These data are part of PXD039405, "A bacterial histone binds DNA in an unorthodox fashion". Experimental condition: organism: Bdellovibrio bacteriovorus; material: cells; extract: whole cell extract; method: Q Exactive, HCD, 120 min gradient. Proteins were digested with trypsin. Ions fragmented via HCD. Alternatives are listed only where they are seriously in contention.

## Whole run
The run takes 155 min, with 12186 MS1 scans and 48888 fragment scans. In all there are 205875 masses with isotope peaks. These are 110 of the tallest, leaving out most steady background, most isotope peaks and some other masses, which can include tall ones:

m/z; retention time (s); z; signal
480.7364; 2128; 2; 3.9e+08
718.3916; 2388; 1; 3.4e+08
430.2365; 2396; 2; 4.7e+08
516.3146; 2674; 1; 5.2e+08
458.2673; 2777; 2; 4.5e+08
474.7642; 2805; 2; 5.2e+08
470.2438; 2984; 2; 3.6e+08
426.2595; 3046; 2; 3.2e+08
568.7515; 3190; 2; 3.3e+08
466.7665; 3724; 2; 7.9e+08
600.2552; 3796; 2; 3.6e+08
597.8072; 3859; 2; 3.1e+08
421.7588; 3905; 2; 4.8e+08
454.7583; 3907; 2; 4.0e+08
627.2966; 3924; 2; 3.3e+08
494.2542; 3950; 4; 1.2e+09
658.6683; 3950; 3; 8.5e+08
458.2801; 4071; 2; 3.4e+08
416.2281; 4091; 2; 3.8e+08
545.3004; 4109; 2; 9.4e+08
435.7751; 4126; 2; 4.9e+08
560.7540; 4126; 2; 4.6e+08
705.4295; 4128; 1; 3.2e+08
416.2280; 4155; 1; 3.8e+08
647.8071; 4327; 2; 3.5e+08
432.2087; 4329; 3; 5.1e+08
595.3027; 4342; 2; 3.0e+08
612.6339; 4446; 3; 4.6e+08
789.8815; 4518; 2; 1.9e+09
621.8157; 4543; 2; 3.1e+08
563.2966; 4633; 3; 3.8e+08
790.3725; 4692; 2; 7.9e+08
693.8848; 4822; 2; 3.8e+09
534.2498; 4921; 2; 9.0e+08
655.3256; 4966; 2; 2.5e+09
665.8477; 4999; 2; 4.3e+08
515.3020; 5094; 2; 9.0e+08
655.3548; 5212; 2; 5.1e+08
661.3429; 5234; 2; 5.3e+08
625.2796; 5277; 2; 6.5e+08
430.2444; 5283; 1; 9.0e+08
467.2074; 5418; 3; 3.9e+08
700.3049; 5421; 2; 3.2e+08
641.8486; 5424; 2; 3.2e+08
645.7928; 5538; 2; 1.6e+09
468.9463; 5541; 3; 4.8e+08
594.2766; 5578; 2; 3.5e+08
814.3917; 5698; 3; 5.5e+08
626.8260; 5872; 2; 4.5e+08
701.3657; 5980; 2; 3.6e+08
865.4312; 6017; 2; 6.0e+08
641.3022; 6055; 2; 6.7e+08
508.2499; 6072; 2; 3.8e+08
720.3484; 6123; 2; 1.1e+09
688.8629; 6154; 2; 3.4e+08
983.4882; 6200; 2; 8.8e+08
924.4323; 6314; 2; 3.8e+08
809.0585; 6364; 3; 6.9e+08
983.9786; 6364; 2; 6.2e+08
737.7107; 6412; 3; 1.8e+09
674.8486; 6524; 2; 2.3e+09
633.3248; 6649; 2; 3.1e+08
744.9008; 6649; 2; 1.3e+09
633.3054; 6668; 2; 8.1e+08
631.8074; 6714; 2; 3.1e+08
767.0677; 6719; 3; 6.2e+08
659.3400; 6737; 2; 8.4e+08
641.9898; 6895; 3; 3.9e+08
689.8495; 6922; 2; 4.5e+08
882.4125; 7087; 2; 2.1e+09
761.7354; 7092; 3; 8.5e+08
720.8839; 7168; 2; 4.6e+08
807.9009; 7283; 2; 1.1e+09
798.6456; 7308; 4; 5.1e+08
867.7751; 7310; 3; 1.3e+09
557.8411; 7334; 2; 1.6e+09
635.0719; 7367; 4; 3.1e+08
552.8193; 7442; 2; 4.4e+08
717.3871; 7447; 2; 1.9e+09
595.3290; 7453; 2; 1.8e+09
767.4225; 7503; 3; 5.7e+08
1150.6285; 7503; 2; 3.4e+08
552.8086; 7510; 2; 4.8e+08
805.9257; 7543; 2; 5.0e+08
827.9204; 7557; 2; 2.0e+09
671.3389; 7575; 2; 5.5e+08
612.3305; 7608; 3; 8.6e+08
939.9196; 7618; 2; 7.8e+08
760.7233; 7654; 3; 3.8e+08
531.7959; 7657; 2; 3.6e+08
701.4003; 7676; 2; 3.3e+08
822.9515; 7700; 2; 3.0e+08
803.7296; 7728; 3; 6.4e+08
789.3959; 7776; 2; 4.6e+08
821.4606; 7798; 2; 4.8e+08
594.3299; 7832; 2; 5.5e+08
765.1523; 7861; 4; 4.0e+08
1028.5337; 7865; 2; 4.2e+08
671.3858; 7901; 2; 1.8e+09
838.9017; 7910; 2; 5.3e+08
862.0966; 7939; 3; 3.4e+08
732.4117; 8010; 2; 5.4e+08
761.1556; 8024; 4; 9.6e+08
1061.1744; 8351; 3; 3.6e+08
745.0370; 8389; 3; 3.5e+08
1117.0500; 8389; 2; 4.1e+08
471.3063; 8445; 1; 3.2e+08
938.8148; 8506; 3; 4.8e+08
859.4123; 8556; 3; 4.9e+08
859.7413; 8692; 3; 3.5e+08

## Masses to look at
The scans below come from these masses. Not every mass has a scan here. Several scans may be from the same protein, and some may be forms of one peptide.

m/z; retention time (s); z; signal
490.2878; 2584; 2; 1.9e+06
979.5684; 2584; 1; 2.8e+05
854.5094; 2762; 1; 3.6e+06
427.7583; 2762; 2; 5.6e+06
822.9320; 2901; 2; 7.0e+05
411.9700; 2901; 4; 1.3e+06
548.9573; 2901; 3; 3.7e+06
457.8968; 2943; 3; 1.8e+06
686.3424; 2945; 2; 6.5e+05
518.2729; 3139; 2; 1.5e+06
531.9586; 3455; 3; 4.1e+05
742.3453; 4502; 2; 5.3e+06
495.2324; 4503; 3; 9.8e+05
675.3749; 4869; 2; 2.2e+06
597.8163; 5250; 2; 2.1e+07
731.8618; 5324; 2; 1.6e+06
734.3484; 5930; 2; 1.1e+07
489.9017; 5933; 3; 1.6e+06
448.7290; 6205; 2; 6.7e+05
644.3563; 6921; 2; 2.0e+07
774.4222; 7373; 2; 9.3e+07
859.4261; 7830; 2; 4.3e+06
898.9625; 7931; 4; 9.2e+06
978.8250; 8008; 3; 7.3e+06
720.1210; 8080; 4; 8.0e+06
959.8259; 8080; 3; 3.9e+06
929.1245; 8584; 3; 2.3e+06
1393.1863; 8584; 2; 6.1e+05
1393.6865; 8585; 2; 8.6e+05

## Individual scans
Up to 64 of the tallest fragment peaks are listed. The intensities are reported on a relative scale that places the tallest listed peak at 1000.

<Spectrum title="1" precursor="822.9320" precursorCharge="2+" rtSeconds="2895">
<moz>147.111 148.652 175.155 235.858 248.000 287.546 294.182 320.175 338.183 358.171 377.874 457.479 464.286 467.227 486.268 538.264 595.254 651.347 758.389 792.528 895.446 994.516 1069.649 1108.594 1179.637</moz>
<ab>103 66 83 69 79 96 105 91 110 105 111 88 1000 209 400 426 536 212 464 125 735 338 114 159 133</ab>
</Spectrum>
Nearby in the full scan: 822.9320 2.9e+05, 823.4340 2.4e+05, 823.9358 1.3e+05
Sequence: SLHEALVHGGVANNAR - fairly high
Ion assignments:
  895.45 y9
  758.39 y8
  538.26 b5
  994.52 y10
  651.35 b6
  467.23 b4
  338.18 b3
  320.18 b3-H2O

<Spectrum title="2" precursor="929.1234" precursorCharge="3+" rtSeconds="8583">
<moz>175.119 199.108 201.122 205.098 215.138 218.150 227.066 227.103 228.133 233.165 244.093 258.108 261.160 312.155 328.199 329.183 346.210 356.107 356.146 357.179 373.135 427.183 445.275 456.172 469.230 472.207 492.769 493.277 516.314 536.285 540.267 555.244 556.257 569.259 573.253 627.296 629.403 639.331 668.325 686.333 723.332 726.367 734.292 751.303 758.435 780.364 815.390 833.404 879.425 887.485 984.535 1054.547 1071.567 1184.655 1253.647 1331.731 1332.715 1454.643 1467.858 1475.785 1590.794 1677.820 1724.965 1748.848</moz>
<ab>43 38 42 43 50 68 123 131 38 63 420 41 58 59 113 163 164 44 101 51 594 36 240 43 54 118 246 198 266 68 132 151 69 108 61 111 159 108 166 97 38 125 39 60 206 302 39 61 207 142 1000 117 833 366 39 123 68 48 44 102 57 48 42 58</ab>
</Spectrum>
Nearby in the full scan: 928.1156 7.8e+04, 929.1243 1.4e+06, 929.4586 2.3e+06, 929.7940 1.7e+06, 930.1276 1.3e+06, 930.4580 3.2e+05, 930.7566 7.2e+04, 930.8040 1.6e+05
Sequence: DQEVTLFGFASDGSFLSPEELAVQAK - high
Ion assignments:
  984.54 y9
  1071.57 y10
  373.14 b3
  244.09 b2
  1184.66 y11
  516.31 y5
  492.77 y9++
  445.28 y4
  758.44 y7
  668.33 b6-H2O
  346.21 y3
  329.18 y3-NH3
  629.40 y6
  555.24 b5-H2O
  887.49 y8
  540.27 internal PEELA
  227.10 internal PE
  1331.73 y12
  227.07 b2-NH3
  472.21 b4
  1054.55 y10-NH3
  328.20 y3-H2O
  639.33 internal PEELAV
  1475.79 y14
  356.15 internal PEE
  686.33 b6
  536.29 y10++
  218.15 y2
  233.17 internal LF-CO
  573.25 b5
  833.40 b7
  261.16 internal LF
  1748.85 y17
  1590.79 y15
  469.23 internal PEEL
  357.18 internal QEV
  215.14 internal TL
  1454.64 b14
  1677.82 y16
  356.11 b3-NH3
  205.10 internal FG
  201.12 y2-NH3
  258.11 internal QE
  815.39 b7-H2O
  199.11 internal PE-CO
  228.13 internal VQ

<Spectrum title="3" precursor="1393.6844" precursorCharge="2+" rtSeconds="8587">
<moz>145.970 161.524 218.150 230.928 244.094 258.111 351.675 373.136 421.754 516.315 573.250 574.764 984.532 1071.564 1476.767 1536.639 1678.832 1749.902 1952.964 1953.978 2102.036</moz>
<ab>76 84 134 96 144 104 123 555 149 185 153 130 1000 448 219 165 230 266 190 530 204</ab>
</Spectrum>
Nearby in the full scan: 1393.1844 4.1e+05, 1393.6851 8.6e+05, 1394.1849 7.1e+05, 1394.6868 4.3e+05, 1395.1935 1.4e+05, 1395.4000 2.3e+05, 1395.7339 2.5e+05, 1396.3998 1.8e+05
Sequence: DQEVTLFGFASDGSFLSPEELAVQAK via the M+1 peak - fairly high
Ion assignments:
  984.53 y9
  373.14 b3
  1953.98 y19 13C
  1071.56 y10
  1952.96 y19
  516.32 y5
  573.25 b5
  244.09 b2
  218.15 y2
  258.11 internal QE

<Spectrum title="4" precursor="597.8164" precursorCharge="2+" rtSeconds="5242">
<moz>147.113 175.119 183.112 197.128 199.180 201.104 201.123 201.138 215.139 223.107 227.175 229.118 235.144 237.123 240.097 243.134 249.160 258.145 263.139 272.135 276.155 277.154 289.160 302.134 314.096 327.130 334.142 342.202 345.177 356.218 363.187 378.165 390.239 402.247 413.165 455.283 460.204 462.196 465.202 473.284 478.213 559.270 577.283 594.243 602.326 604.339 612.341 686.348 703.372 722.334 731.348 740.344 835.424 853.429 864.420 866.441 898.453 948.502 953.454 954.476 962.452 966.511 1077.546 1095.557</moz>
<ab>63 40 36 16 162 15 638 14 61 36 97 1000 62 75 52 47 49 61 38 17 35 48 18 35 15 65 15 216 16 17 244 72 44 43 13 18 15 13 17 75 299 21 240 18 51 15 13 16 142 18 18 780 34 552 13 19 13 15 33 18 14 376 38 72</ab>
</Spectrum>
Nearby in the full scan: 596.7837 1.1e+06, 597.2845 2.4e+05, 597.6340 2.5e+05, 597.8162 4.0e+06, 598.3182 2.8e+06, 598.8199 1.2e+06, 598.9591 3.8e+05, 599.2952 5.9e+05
Sequence: VEIIYVDSEK - high
Ion assignments:
  229.12 b2
  740.34 y6
  201.12 a2
  853.43 y7
  966.51 y8
  478.21 y4
  363.19 y3
  577.28 y5
  342.20 b3
  199.18 internal II-CO
  227.18 internal II
  378.17 internal YVD
  1095.56 y9
  147.11 y1
  235.14 internal YV-CO
  258.15 y2-H2O
  215.14 internal EI-CO
  249.16 internal IY-CO
  277.15 internal IY
  243.13 internal EI
  390.24 internal IIY
  1077.55 y9-H2O
  263.14 internal YV
  276.16 y2
  302.13 internal VDS
  835.42 y7-H2O
  559.27 y5-H2O
  722.33 y6-H2O
  455.28 b4
  356.22 internal EII
  345.18 y3-H2O
  460.20 y4-H2O
  948.50 y8-H2O

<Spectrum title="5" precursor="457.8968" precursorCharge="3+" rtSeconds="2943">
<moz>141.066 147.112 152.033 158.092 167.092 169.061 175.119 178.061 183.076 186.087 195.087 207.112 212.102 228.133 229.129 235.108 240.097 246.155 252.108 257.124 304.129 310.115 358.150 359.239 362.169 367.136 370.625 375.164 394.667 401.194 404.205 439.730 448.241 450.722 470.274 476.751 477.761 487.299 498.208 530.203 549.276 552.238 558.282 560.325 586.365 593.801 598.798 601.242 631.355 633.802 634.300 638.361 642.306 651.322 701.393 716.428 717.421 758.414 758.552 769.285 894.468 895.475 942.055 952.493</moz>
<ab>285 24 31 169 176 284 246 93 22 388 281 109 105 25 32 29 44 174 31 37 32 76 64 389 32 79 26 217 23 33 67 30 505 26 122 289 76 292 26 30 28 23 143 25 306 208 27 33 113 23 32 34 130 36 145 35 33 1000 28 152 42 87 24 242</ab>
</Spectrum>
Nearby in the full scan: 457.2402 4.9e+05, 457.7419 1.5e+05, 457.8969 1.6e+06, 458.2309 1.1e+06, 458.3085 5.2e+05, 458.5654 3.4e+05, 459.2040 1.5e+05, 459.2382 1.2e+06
Sequence: ANAYGHGDVQLAR - high
Ion assignments:
  758.41 y7
  448.24 y8++
  359.24 y3
  186.09 b2
  586.37 y5
  487.30 y4
  476.75 y9++
  169.06 b2-NH3
  195.09 internal GH
  175.12 y1
  952.49 y9
  593.80 y11++
  167.09 internal GH-CO
  246.16 y2
  158.09 a2
  769.29 b8-NH3
  701.39 y6
  558.28 y10++
  642.31 y12-NH3++
  470.27 y4-NH3
  207.11 internal AY-CO
  895.48 y8
  367.14 internal GHGD
  310.12 internal HGD
  358.15 internal YGH
  240.10 b3-NH3
  257.12 b3
  229.13 a3
  252.11 internal GHG
  439.73 y8-NH3++
  235.11 internal AY
  549.28 y10-H2O++
  228.13 internal VQ

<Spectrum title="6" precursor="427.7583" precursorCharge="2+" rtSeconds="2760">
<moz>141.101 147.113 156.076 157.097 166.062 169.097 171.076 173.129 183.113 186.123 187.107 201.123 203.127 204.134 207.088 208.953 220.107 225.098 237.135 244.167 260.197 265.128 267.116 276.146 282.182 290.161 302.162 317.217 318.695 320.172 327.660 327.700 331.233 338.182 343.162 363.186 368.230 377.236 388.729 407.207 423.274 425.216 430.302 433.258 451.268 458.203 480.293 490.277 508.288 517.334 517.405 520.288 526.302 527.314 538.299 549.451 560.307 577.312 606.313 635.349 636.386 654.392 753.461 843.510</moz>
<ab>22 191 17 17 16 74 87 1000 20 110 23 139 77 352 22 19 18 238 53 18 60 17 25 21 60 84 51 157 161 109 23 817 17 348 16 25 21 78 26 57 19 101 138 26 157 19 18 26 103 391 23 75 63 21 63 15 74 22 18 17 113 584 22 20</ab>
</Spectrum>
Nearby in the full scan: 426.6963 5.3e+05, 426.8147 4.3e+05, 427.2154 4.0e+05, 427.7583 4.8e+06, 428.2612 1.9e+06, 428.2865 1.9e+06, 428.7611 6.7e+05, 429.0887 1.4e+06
Sequence: TVHSLLGK - high
Ion assignments:
  173.13 a2
  327.70 y6++
  654.39 y6
  517.33 y5
  204.13 y2
  338.18 b3
  225.10 internal HS
  147.11 y1
  318.70 y6-H2O++
  317.22 y3
  451.27 internal HSLL
  201.12 b2
  430.30 y4
  636.39 y6-H2O
  186.12 y2-H2O
  320.17 b3-H2O
  425.22 b4
  377.24 y7++
  520.29 b5-H2O
  538.30 b5
  407.21 b4-H2O
  237.14 internal VH
  187.11 y2-NH3
  753.46 y7
  207.09 internal HS-H2O
  368.23 y7-H2O++
  183.11 b2-H2O

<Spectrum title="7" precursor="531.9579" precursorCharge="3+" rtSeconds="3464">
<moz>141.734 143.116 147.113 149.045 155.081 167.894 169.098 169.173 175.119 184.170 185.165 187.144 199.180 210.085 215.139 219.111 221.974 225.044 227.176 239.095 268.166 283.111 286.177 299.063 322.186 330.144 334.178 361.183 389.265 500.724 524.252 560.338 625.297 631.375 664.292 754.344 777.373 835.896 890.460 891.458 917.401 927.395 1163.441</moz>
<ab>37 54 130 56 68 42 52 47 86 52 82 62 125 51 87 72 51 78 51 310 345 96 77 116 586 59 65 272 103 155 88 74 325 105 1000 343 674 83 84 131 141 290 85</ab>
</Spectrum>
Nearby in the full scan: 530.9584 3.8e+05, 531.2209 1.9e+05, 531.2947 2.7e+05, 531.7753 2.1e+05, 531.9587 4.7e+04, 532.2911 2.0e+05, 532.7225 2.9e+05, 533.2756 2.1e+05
Sequence: no reliable match

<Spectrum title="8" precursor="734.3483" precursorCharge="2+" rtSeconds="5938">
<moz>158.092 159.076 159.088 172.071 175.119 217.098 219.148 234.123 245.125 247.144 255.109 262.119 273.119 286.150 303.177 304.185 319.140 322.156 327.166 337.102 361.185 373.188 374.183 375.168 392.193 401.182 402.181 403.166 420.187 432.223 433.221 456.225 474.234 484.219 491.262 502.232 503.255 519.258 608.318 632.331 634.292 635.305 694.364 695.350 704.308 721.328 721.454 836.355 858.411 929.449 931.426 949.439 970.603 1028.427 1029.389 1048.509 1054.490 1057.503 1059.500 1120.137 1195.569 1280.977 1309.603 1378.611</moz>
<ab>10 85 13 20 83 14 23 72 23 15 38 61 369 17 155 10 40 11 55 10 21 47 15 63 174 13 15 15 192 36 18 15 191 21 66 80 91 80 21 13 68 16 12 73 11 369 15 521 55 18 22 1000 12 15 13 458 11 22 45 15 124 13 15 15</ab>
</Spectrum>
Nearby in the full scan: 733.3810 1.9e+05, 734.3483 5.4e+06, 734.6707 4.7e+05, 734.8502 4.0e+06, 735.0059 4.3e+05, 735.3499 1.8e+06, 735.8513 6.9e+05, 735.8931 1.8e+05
Sequence: TGNFVIDSMAEQR - high
Ion assignments:
  949.44 y8
  836.36 y7
  1048.51 y9
  721.33 y6
  273.12 b3
  420.19 b4
  392.19 a4
  303.18 y2
  1195.57 y10
  503.26 y4
  159.08 b2
  175.12 y1
  519.26 b5
  502.23 b5-NH3
  234.12 internal NF-CO
  634.29 y5
  491.26 a5
  262.12 internal NF
  319.14 internal GNF
  255.11 b3-H2O
  432.22 y3
  219.15 internal FV-CO
  245.13 a3
  931.43 y8-H2O
  361.19 internal NFV
  172.07 internal GN
  286.15 y2-NH3
  402.18 b4-H2O
  403.17 b4-NH3
  247.14 internal FV
  1309.60 y11
  632.33 b6
  704.31 y6-NH3
  158.09 y1-NH3

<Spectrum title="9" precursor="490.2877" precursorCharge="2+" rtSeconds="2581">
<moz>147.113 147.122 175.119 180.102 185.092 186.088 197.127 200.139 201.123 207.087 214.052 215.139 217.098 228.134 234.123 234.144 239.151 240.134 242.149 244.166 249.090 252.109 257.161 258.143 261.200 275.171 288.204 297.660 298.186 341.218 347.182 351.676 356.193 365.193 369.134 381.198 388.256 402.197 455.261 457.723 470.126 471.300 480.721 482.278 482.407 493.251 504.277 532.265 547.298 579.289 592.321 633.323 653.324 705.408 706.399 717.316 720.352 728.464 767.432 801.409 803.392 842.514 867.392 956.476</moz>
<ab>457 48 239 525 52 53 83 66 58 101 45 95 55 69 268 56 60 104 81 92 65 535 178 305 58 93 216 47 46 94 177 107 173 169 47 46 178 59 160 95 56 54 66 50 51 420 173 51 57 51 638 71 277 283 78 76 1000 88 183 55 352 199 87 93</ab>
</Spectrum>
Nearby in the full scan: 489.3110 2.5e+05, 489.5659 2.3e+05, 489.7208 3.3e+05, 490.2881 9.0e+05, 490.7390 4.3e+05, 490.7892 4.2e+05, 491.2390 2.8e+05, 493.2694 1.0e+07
Sequence: HNIQVLQK - high
Ion assignments:
  592.32 b5
  252.11 b2
  147.11 y1
  493.25 b4
  258.14 y2-NH3
  705.41 b6
  842.51 y7
  257.16 y2-H2O
  388.26 y3
  347.18 b3-H2O
  356.19 internal NIQ
  365.19 b3
  455.26 internal NIQV
  341.22 internal IQV
  275.17 y2
  244.17 y4++
  728.46 y6

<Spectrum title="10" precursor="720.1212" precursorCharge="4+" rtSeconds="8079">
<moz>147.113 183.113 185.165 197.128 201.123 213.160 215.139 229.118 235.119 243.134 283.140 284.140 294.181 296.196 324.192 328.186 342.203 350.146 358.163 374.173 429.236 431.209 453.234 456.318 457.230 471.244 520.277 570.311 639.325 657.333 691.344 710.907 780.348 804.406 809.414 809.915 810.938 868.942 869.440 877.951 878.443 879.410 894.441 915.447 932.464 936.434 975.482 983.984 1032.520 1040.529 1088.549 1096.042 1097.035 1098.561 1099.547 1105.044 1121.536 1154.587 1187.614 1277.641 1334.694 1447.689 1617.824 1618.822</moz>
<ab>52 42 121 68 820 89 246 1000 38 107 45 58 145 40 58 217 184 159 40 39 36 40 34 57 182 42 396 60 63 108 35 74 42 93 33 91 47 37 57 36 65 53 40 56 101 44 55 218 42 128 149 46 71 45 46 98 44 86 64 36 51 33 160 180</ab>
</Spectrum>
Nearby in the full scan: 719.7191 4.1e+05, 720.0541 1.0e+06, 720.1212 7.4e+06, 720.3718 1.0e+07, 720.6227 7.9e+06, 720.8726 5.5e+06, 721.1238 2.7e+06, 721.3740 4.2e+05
Sequence: DLVEIVELPDHPWFVGVQFHPEFK - high
Ion assignments:
  229.12 b2
  201.12 a2
  520.28 y4
  215.14 internal EI-CO
  983.98 y16++
  328.19 b3
  342.20 internal LVE
  457.23 b4
  1618.82 y13 13C
  1617.82 y13
  350.15 internal PDH
  1088.55 y9
  294.18 y2
  1040.53 y17++
  185.17 internal LV-CO
  657.33 y5
  243.13 internal EI
  932.46 y7
  1105.04 y18++
  804.41 y6
  213.16 internal LV
  1154.59 y19++
  1187.61 y10
  639.33 y5-H2O
  570.31 b5
  324.19 internal LVE-H2O
  284.14 internal PW
  869.44 y14-NH3++
  915.45 y7-NH3
  975.48 y16-NH3++
  147.11 y1
  1334.69 y11
  1096.04 y18-H2O++
  471.24 internal EIVE
  780.35 internal PDHPWF
  431.21 internal PWF
  374.17 internal PEF
  235.12 internal HP
  868.94 y14-H2O++
  429.24 a4
  877.95 y14++
  809.41 y13++

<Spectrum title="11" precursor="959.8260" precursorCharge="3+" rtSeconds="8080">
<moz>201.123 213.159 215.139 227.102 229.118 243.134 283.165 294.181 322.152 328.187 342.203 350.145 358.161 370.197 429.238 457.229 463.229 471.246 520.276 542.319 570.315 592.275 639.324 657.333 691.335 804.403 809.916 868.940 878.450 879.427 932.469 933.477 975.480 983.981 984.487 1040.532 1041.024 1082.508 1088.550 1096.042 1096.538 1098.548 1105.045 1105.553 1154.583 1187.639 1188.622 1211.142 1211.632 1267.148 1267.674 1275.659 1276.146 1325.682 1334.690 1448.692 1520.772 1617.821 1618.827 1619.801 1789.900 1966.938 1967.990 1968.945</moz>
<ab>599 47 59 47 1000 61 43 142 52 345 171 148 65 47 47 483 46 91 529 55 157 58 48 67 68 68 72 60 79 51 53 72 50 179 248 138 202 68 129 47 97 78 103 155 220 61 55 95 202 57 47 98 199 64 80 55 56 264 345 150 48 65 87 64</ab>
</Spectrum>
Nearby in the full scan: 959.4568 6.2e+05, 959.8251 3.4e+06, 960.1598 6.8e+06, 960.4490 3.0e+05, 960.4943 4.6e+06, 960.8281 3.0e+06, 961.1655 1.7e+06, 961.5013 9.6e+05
Same neutral mass as scan 10, at another charge and at about the same time. Shared peaks include that scan's y9, y10, y11, y13, y16++, y17++, y18++ and y19++.
Sequence: DLVEIVELPDHPWFVGVQFHPEFK - high
Ion assignments:
  229.12 b2
  201.12 a2
  520.28 y4
  457.23 b4
  1618.83 y13 13C
  328.19 b3
  1617.82 y13
  984.49 y16++ 13C
  1154.58 y19++
  983.98 y16++
  342.20 internal LVE
  570.32 b5
  1105.55 y18++ 13C
  350.15 internal PDH
  294.18 y2
  1040.53 y17++
  1088.55 y9
  1105.05 y18++
  1275.66 y21++
  1096.54 y18-NH3++
  1211.14 y20++
  471.25 internal EIVE
  1334.69 y11
  804.40 y6
  657.33 y5
  1966.94 y16
  1187.64 y10
  243.13 internal EI
  868.94 y14-H2O++
  215.14 internal EI-CO
  1267.15 y21-NH3++
  1520.77 y12
  542.32 a5
  932.47 y7
  975.48 y16-NH3++
  1789.90 b15
  639.32 y5-H2O
  429.24 a4
  1096.04 y18-H2O++
  213.16 internal LV
  227.10 internal PE
  463.23 internal LPDH

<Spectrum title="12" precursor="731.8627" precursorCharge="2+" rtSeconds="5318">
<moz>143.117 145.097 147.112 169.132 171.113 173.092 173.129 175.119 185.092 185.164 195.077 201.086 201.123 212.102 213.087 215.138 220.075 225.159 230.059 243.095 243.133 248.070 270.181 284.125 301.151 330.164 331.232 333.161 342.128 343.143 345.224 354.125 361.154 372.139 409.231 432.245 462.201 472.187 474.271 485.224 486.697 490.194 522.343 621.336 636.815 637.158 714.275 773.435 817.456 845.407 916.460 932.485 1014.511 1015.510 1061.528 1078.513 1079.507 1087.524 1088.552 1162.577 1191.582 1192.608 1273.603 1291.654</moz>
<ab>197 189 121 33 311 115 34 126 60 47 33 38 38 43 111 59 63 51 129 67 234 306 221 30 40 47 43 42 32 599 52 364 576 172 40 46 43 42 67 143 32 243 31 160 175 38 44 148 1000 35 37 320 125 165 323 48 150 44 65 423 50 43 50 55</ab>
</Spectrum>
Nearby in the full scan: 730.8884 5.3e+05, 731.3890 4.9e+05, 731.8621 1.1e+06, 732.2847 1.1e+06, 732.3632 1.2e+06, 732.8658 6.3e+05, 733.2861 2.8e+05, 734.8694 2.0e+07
Sequence: TAQTEDPVFEAVR - high
Ion assignments:
  817.46 y7
  1162.58 y10
  1061.53 y9
  932.49 y8
  145.10 a2
  636.82 y11-H2O++
  621.34 y5
  175.12 y1
  173.09 b2
  474.27 y4
  345.22 y3
  1273.60 y11-NH3
  409.23 y7++
  301.15 b3
  342.13 internal EDP
  284.13 b3-NH3

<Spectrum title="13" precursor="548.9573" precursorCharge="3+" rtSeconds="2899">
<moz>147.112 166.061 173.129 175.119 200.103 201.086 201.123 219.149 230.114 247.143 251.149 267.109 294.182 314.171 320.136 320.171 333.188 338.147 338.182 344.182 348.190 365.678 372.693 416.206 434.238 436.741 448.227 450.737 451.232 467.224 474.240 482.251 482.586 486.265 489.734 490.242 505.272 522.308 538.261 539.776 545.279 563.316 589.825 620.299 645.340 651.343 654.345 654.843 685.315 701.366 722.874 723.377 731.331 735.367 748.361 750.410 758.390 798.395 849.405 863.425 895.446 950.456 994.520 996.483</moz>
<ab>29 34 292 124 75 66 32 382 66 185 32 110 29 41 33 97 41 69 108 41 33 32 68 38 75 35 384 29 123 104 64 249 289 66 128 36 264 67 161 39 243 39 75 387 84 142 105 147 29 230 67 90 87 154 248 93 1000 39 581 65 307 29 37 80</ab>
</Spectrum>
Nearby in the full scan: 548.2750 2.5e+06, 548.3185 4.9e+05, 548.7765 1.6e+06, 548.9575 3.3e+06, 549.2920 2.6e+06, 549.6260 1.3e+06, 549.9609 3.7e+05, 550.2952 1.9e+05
Same neutral mass as scan 1, at another charge and at about the same time. The peaks in common include scan 1's b3, b4, b5, b6, y8, y9 and y10.
Sequence: SLHEALVHGGVANNAR - high
Ion assignments:
  758.39 y8
  448.23 y9++
  895.45 y9
  173.13 a2
  482.59 y14+++ 13C
  482.25 y14+++
  545.28 y5
  701.37 y7
  538.26 b5
  654.84 y13++ 13C
  651.34 b6
  175.12 y1
  451.23 internal LHEA
  267.11 internal HE
  338.18 b3
  654.35 y13++
  467.22 b4
  320.17 b3-H2O
  750.41 b7
  723.38 y14++ 13C
  645.34 y13-H2O++
  589.83 y12++
  338.15 internal HEA
  722.87 y14++
  201.09 internal EA
  474.24 y4
  314.17 internal EAL
  994.52 y10
  320.14 internal HEA-H2O
  251.15 internal LH
  201.12 b2
Probable second peptide in the scan: VFTQDATTGR, charge 2, m/z 548.27; its peaks: b2 247.14, y3 333.19, b3 348.19, y4 434.24, y5 505.27, y6 620.30, y7 748.36, y8 849.41

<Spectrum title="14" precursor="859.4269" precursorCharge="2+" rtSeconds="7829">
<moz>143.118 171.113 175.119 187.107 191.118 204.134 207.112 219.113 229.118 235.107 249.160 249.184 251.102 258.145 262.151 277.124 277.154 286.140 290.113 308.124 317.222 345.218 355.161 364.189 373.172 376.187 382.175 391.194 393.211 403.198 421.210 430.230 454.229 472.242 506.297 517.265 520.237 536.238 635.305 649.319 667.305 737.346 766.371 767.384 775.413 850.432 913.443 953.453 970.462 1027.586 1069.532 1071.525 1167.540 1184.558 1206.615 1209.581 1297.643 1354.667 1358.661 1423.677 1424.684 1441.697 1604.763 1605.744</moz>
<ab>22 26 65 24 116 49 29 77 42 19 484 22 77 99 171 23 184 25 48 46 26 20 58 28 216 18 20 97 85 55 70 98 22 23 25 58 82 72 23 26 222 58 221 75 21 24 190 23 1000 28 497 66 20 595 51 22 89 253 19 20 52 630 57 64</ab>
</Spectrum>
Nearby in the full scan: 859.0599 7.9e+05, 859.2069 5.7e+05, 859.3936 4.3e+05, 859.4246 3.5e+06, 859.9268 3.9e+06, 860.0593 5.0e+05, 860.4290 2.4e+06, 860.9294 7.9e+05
Sequence: IYSGLDVGFVFEESR - high
Ion assignments:
  970.46 y8
  1441.70 y13
  1184.56 y10
  1069.53 y9
  249.16 a2
  1354.67 y12
  667.31 y5
  766.37 y6
  373.17 internal SGLD
  913.44 y7
  277.15 b2
  262.15 y2
  258.15 internal SGL
  391.19 y3
  1297.64 y11
  393.21 a4
  520.24 y4
  251.10 internal YS
  421.21 b4
  175.12 y1
  1604.76 y14
  403.20 b4-H2O
  290.11 internal YSG-H2O
  308.12 internal YSG
  229.12 internal LD
  364.19 b3
  649.32 b6
  171.11 internal GL
  286.14 internal GLD
  143.12 internal GL-CO
  1167.54 y10-NH3
  1423.68 y13-H2O
  376.19 internal VFE

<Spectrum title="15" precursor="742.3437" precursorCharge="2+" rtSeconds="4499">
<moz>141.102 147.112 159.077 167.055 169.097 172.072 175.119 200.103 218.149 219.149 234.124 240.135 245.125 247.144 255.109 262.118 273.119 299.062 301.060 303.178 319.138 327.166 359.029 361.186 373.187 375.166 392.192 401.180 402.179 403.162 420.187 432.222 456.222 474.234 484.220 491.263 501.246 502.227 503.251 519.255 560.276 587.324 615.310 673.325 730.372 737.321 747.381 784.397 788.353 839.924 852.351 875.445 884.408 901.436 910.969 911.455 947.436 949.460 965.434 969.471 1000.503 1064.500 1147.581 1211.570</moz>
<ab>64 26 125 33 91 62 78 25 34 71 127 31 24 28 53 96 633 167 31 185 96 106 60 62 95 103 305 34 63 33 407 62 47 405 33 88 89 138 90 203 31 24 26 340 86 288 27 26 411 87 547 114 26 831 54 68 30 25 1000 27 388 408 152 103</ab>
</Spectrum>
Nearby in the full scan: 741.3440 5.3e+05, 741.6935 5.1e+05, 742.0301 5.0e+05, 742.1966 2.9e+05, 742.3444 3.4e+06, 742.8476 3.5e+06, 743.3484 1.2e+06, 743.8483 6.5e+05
Relative to scan 8, this peptide measures about 15.99 Da heavier. Recurring here: that scan's b2, b3, b4, b5, y1, y2, y3 and y4. Shifted by that mass: that scan's y6 to 737.32, y7 to 852.35, y8 to 965.43, y9 to 1064.50, y10 to 1211.57.
Sequence: TGNFVIDSM[Oxidation]AEQR - high
Ion assignments:
  965.43 y8
  901.44 y8-CH4SO
  273.12 b3
  852.35 y7
  788.35 y7-CH4SO
  1064.50 y9
  420.19 b4
  1000.50 y9-CH4SO
  673.33 y6-CH4SO
  392.19 a4
  737.32 y6
  519.26 b5
  303.18 y2
  502.23 b5-NH3
  234.12 internal NF-CO
  159.08 b2
  1211.57 y10
  262.12 internal NF
  319.14 internal GNF
  503.25 y4
  501.25 b5-H2O
  491.26 a5
  175.12 y1
  219.15 internal FV-CO
  402.18 b4-H2O
  361.19 internal NFV
  172.07 internal GN
  432.22 y3
  255.11 b3-H2O
  403.16 b4-NH3
  247.14 internal FV
  615.31 b6-NH3
  245.13 a3

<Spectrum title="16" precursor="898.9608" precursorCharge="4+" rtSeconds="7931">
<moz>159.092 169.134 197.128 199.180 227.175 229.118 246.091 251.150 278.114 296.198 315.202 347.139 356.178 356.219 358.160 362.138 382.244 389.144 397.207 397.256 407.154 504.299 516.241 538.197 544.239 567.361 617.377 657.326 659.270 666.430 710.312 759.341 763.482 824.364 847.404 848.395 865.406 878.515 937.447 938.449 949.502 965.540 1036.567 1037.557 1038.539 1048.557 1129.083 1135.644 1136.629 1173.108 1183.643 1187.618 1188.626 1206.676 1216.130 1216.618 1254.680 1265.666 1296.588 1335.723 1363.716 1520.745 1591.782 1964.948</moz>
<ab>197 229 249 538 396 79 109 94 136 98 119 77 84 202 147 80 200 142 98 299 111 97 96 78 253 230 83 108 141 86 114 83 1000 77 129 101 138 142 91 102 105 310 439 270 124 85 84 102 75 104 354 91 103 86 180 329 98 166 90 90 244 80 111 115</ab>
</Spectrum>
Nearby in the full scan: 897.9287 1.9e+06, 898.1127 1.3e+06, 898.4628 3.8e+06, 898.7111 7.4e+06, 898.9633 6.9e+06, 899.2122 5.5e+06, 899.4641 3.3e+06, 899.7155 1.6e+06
Sequence: IIEYNMTPVVSSWEQIDHLEAVASDPVGIHLK via the M+2 peak - high
Ion assignments:
  763.48 y7
  199.18 a2
  1036.57 y10
  227.18 b2
  965.54 y9
  397.26 y3
  197.13 internal PV
  1363.72 y25++
  567.36 y5
  169.13 internal PV-CO
  356.22 b3
  382.24 y7++
  159.09 immonium W
  1216.13 y22++
  389.14 internal EYN-H2O
  878.52 y8
  865.41 b7
  278.11 internal YN
  847.40 b7-H2O
  407.15 internal EYN
  246.09 internal NM
  1135.64 y11
  848.40 b7-NH3
  296.20 internal PVV
  251.15 internal HL
  1335.72 y13
  666.43 y6
  1206.68 y12
  1129.08 y20++
  617.38 internal PVGIHL
  1520.75 b13
  229.12 internal ID
  538.20 internal EYNM
  347.14 internal NMT

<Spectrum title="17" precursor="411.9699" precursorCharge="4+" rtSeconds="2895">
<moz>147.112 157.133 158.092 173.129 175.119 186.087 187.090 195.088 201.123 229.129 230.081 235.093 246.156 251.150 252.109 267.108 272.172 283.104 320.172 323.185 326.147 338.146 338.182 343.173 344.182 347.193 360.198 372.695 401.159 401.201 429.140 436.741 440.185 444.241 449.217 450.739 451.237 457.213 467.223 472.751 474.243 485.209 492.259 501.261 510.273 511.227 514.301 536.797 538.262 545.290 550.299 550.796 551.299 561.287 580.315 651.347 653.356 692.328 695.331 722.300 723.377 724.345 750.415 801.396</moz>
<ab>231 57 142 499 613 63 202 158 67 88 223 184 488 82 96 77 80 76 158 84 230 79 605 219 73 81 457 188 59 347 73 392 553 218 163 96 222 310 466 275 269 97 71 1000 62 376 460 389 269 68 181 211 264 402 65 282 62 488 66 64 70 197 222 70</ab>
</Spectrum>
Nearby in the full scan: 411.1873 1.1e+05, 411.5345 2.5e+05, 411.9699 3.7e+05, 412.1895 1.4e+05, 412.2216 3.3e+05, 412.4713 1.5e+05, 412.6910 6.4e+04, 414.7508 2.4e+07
The same neutral mass as scan 13, at another charge and at about the same time. The peaks in common include that scan's b2, b3, b4, b5, b6, b7, y1 and y4.
Sequence: SLHEALVHGGVANNAR - high
Ion assignments:
  501.26 b10++
  175.12 y1
  338.18 b3
  173.13 a2
  246.16 y2
  467.22 b4
  360.20 y3
  457.21 y4-NH3
  651.35 b6
  472.75 b9++
  474.24 y4
  538.26 b5
  551.30 b11++ 13C
  750.42 b7
  343.17 y3-NH3
  444.24 b8++
  550.80 b11++
  449.22 b4-H2O
  320.17 b3-H2O
  195.09 internal HG
  158.09 y1-NH3
  252.11 internal HGG
  229.13 y2-NH3
  251.15 internal LH
  338.15 internal HEA
  267.11 internal HE
  492.26 b10-H2O++
  201.12 b2
  186.09 internal AN

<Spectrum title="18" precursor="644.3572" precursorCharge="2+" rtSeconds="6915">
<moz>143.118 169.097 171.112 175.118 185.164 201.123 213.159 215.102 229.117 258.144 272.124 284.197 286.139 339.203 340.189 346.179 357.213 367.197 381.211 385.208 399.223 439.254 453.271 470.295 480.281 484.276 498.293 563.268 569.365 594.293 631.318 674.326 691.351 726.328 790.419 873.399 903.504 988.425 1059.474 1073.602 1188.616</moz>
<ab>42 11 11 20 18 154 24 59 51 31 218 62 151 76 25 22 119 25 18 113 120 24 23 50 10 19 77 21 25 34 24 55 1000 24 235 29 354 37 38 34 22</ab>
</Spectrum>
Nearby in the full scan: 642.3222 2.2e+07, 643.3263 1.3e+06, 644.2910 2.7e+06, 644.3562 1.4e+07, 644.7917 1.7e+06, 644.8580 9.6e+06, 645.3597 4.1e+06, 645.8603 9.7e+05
Sequence: VDGILVPGGFGTR - high
Ion assignments:
  691.35 y7
  903.50 y9
  790.42 y8
  272.12 b3
  286.14 internal DGI
  399.22 internal DGIL
  357.21 a4
  385.21 b4
  498.29 b5
  284.20 internal GIL
  215.10 b2
  674.33 y7-NH3
  470.30 a5
  143.12 internal GI-CO
  1073.60 y11
  594.29 y6
  367.20 b4-H2O
  213.16 internal LV
  346.18 y7++
  175.12 y1
  185.16 internal LV-CO
  171.11 internal GI
  480.28 b5-H2O

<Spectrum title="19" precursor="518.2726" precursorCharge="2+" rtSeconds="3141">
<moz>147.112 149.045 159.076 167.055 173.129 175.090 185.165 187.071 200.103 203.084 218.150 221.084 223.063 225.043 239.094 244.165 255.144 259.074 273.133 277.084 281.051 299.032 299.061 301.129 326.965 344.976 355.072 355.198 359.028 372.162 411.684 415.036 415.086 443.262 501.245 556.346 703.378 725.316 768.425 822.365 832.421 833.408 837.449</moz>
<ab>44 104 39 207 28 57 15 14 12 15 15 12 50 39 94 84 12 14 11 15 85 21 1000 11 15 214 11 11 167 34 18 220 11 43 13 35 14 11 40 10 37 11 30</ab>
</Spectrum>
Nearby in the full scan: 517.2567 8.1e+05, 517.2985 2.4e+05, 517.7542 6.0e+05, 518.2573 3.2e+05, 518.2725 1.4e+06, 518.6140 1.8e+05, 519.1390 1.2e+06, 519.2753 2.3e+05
Sequence: none found

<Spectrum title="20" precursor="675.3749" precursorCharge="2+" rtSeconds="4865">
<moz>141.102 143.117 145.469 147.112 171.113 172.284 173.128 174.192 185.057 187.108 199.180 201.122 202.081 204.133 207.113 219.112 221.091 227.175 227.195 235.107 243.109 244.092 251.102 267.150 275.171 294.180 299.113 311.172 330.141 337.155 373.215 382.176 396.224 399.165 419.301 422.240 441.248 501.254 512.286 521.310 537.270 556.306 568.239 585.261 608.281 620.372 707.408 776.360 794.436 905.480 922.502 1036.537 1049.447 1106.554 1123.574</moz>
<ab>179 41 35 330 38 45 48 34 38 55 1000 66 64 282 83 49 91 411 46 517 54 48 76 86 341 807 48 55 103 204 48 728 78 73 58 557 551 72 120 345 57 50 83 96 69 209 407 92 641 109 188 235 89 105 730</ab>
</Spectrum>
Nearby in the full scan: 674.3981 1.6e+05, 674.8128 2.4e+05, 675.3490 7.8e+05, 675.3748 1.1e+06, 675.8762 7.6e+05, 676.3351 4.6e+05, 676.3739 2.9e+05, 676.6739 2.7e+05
Sequence: ILSNQSSVVFAGK - high
Ion assignments:
  199.18 a2
  1123.57 y11
  794.44 y8
  422.24 y4
  227.18 b2
  707.41 y7
  521.31 y5
  275.17 y3
  147.11 y1
  204.13 y2
  1036.54 y10
  620.37 y6
  922.50 y9
  905.48 y9-NH3
  1106.55 y11-NH3
  330.14 internal SNQ
  201.12 internal LS
  202.08 internal SN
  187.11 y2-NH3
  243.11 internal NQ
  556.31 b5
  219.11 internal FA
  173.13 internal LS-CO

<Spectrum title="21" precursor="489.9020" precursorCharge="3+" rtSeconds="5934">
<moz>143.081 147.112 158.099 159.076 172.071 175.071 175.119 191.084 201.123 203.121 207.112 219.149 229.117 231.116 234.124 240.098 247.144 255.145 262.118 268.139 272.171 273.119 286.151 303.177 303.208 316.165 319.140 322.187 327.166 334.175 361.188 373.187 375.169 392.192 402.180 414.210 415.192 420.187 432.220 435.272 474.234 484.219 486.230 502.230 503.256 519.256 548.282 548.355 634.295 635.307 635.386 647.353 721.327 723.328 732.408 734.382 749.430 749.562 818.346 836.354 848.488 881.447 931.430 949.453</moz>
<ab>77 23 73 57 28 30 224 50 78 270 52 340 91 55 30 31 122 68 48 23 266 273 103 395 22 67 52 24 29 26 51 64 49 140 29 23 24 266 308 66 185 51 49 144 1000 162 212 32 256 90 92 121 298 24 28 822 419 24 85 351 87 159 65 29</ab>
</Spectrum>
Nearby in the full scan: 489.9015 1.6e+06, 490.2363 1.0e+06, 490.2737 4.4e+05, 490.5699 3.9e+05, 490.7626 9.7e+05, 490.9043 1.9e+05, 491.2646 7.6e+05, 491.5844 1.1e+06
Same neutral mass as scan 8, at another charge and at about the same time. Shared peaks include that scan's b5, y1, y2, y3, y4, y5, y6 and y7.
Sequence: TGNFVIDSMAEQR - high
Ion assignments:
  503.26 y4
  303.18 y2
  836.35 y7
  432.22 y3
  721.33 y6
  273.12 b3
  420.19 b4
  634.30 y5
  175.12 y1
  519.26 b5
  502.23 b5-NH3
  392.19 a4
  286.15 y2-NH3
  229.12 internal ID
  818.35 y7-H2O
  201.12 internal ID-CO
  931.43 y8-H2O
  159.08 b2
  319.14 internal GNF
  361.19 internal NFV
  486.23 y4-NH3
  262.12 internal NF
  234.12 internal NF-CO
  402.18 b4-H2O
  172.07 internal GN
  415.19 y3-NH3
  414.21 y3-H2O
Probable second peptide in the scan: VFSVFEPR, charge 2, m/z 490.76; its peaks: b2 247.14, y2 272.17, b3 334.18, y4 548.28, y5 647.35, y6 734.38, y7 881.45

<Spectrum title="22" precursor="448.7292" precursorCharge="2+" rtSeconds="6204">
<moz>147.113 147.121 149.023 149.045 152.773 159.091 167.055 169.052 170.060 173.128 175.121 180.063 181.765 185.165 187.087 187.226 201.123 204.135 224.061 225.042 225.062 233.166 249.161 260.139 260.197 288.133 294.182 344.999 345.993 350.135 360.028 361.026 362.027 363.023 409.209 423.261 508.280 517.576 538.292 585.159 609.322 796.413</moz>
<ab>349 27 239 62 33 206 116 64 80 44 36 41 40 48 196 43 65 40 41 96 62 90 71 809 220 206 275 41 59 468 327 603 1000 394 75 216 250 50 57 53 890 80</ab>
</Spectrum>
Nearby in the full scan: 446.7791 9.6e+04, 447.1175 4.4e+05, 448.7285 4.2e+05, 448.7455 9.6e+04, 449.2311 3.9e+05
Sequence: TWADYLK - fairly high
Ion assignments:
  609.32 y5
  260.14 a2
  350.14 internal ADY
  147.11 y1
  260.20 y2
  423.26 y3
  288.13 b2
  159.09 immonium W
  538.29 y4

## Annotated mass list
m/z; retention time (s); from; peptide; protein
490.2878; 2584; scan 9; HNIQVLQK; alr
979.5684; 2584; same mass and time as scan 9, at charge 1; HNIQVLQK; alr
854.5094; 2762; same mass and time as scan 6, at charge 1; TVHSLLGK; pyrG
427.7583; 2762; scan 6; TVHSLLGK; pyrG
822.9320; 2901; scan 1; SLHEALVHGGVANNAR; pyrG
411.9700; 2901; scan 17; SLHEALVHGGVANNAR; pyrG
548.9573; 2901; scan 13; SLHEALVHGGVANNAR; pyrG
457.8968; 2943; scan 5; ANAYGHGDVQLAR; alr
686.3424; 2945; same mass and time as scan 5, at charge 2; ANAYGHGDVQLAR; alr
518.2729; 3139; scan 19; not assigned; -
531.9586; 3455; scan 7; not assigned; -
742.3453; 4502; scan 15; TGNFVIDSM[Oxidation]AEQR; pyrG
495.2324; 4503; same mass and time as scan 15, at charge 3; TGNFVIDSM[Oxidation]AEQR; pyrG
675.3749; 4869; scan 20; ILSNQSSVVFAGK; alr
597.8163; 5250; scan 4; VEIIYVDSEK; pyrG
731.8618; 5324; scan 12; TAQTEDPVFEAVR; ankB
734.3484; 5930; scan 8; TGNFVIDSMAEQR; pyrG
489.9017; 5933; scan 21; TGNFVIDSMAEQR; pyrG
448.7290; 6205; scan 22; TWADYLK; ankB
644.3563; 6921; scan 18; VDGILVPGGFGTR; pyrG
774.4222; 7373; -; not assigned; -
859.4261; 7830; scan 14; IYSGLDVGFVFEESR; alr
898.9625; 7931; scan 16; IIEYNMTPVVSSWEQIDHLEAVASDPVGIHLK via the M+2 peak; alr
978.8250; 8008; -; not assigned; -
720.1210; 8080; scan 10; DLVEIVELPDHPWFVGVQFHPEFK; pyrG
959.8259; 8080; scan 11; DLVEIVELPDHPWFVGVQFHPEFK; pyrG
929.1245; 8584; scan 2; DQEVTLFGFASDGSFLSPEELAVQAK; alr
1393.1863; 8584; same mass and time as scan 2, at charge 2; DQEVTLFGFASDGSFLSPEELAVQAK; alr
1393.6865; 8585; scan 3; DQEVTLFGFASDGSFLSPEELAVQAK via the M+1 peak; alr

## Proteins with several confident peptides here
- Scans 1, 4, 6, 8, 10, 11, 13, 15, 17, 18 and 21: 6 peptides of CTP synthase (pyrG, Q6MPP0). These scans cover residues 307-332, 337-357, 412-424 and 490-513 of its 534 residues.
- Scans 2, 3, 5, 9, 14, 16 and 20: 6 peptides of Alanine racemase (alr, Q6MIN0). These scans cover residues 18-25, 39-51, 95-126, 300-312, 343-368 and 385-399 of its 402 residues.
- Scans 12 and 22: 2 peptides of Ankyrin domain protein (ankB, Q6MPP9). These scans cover residues 3-22 of its 161 residues.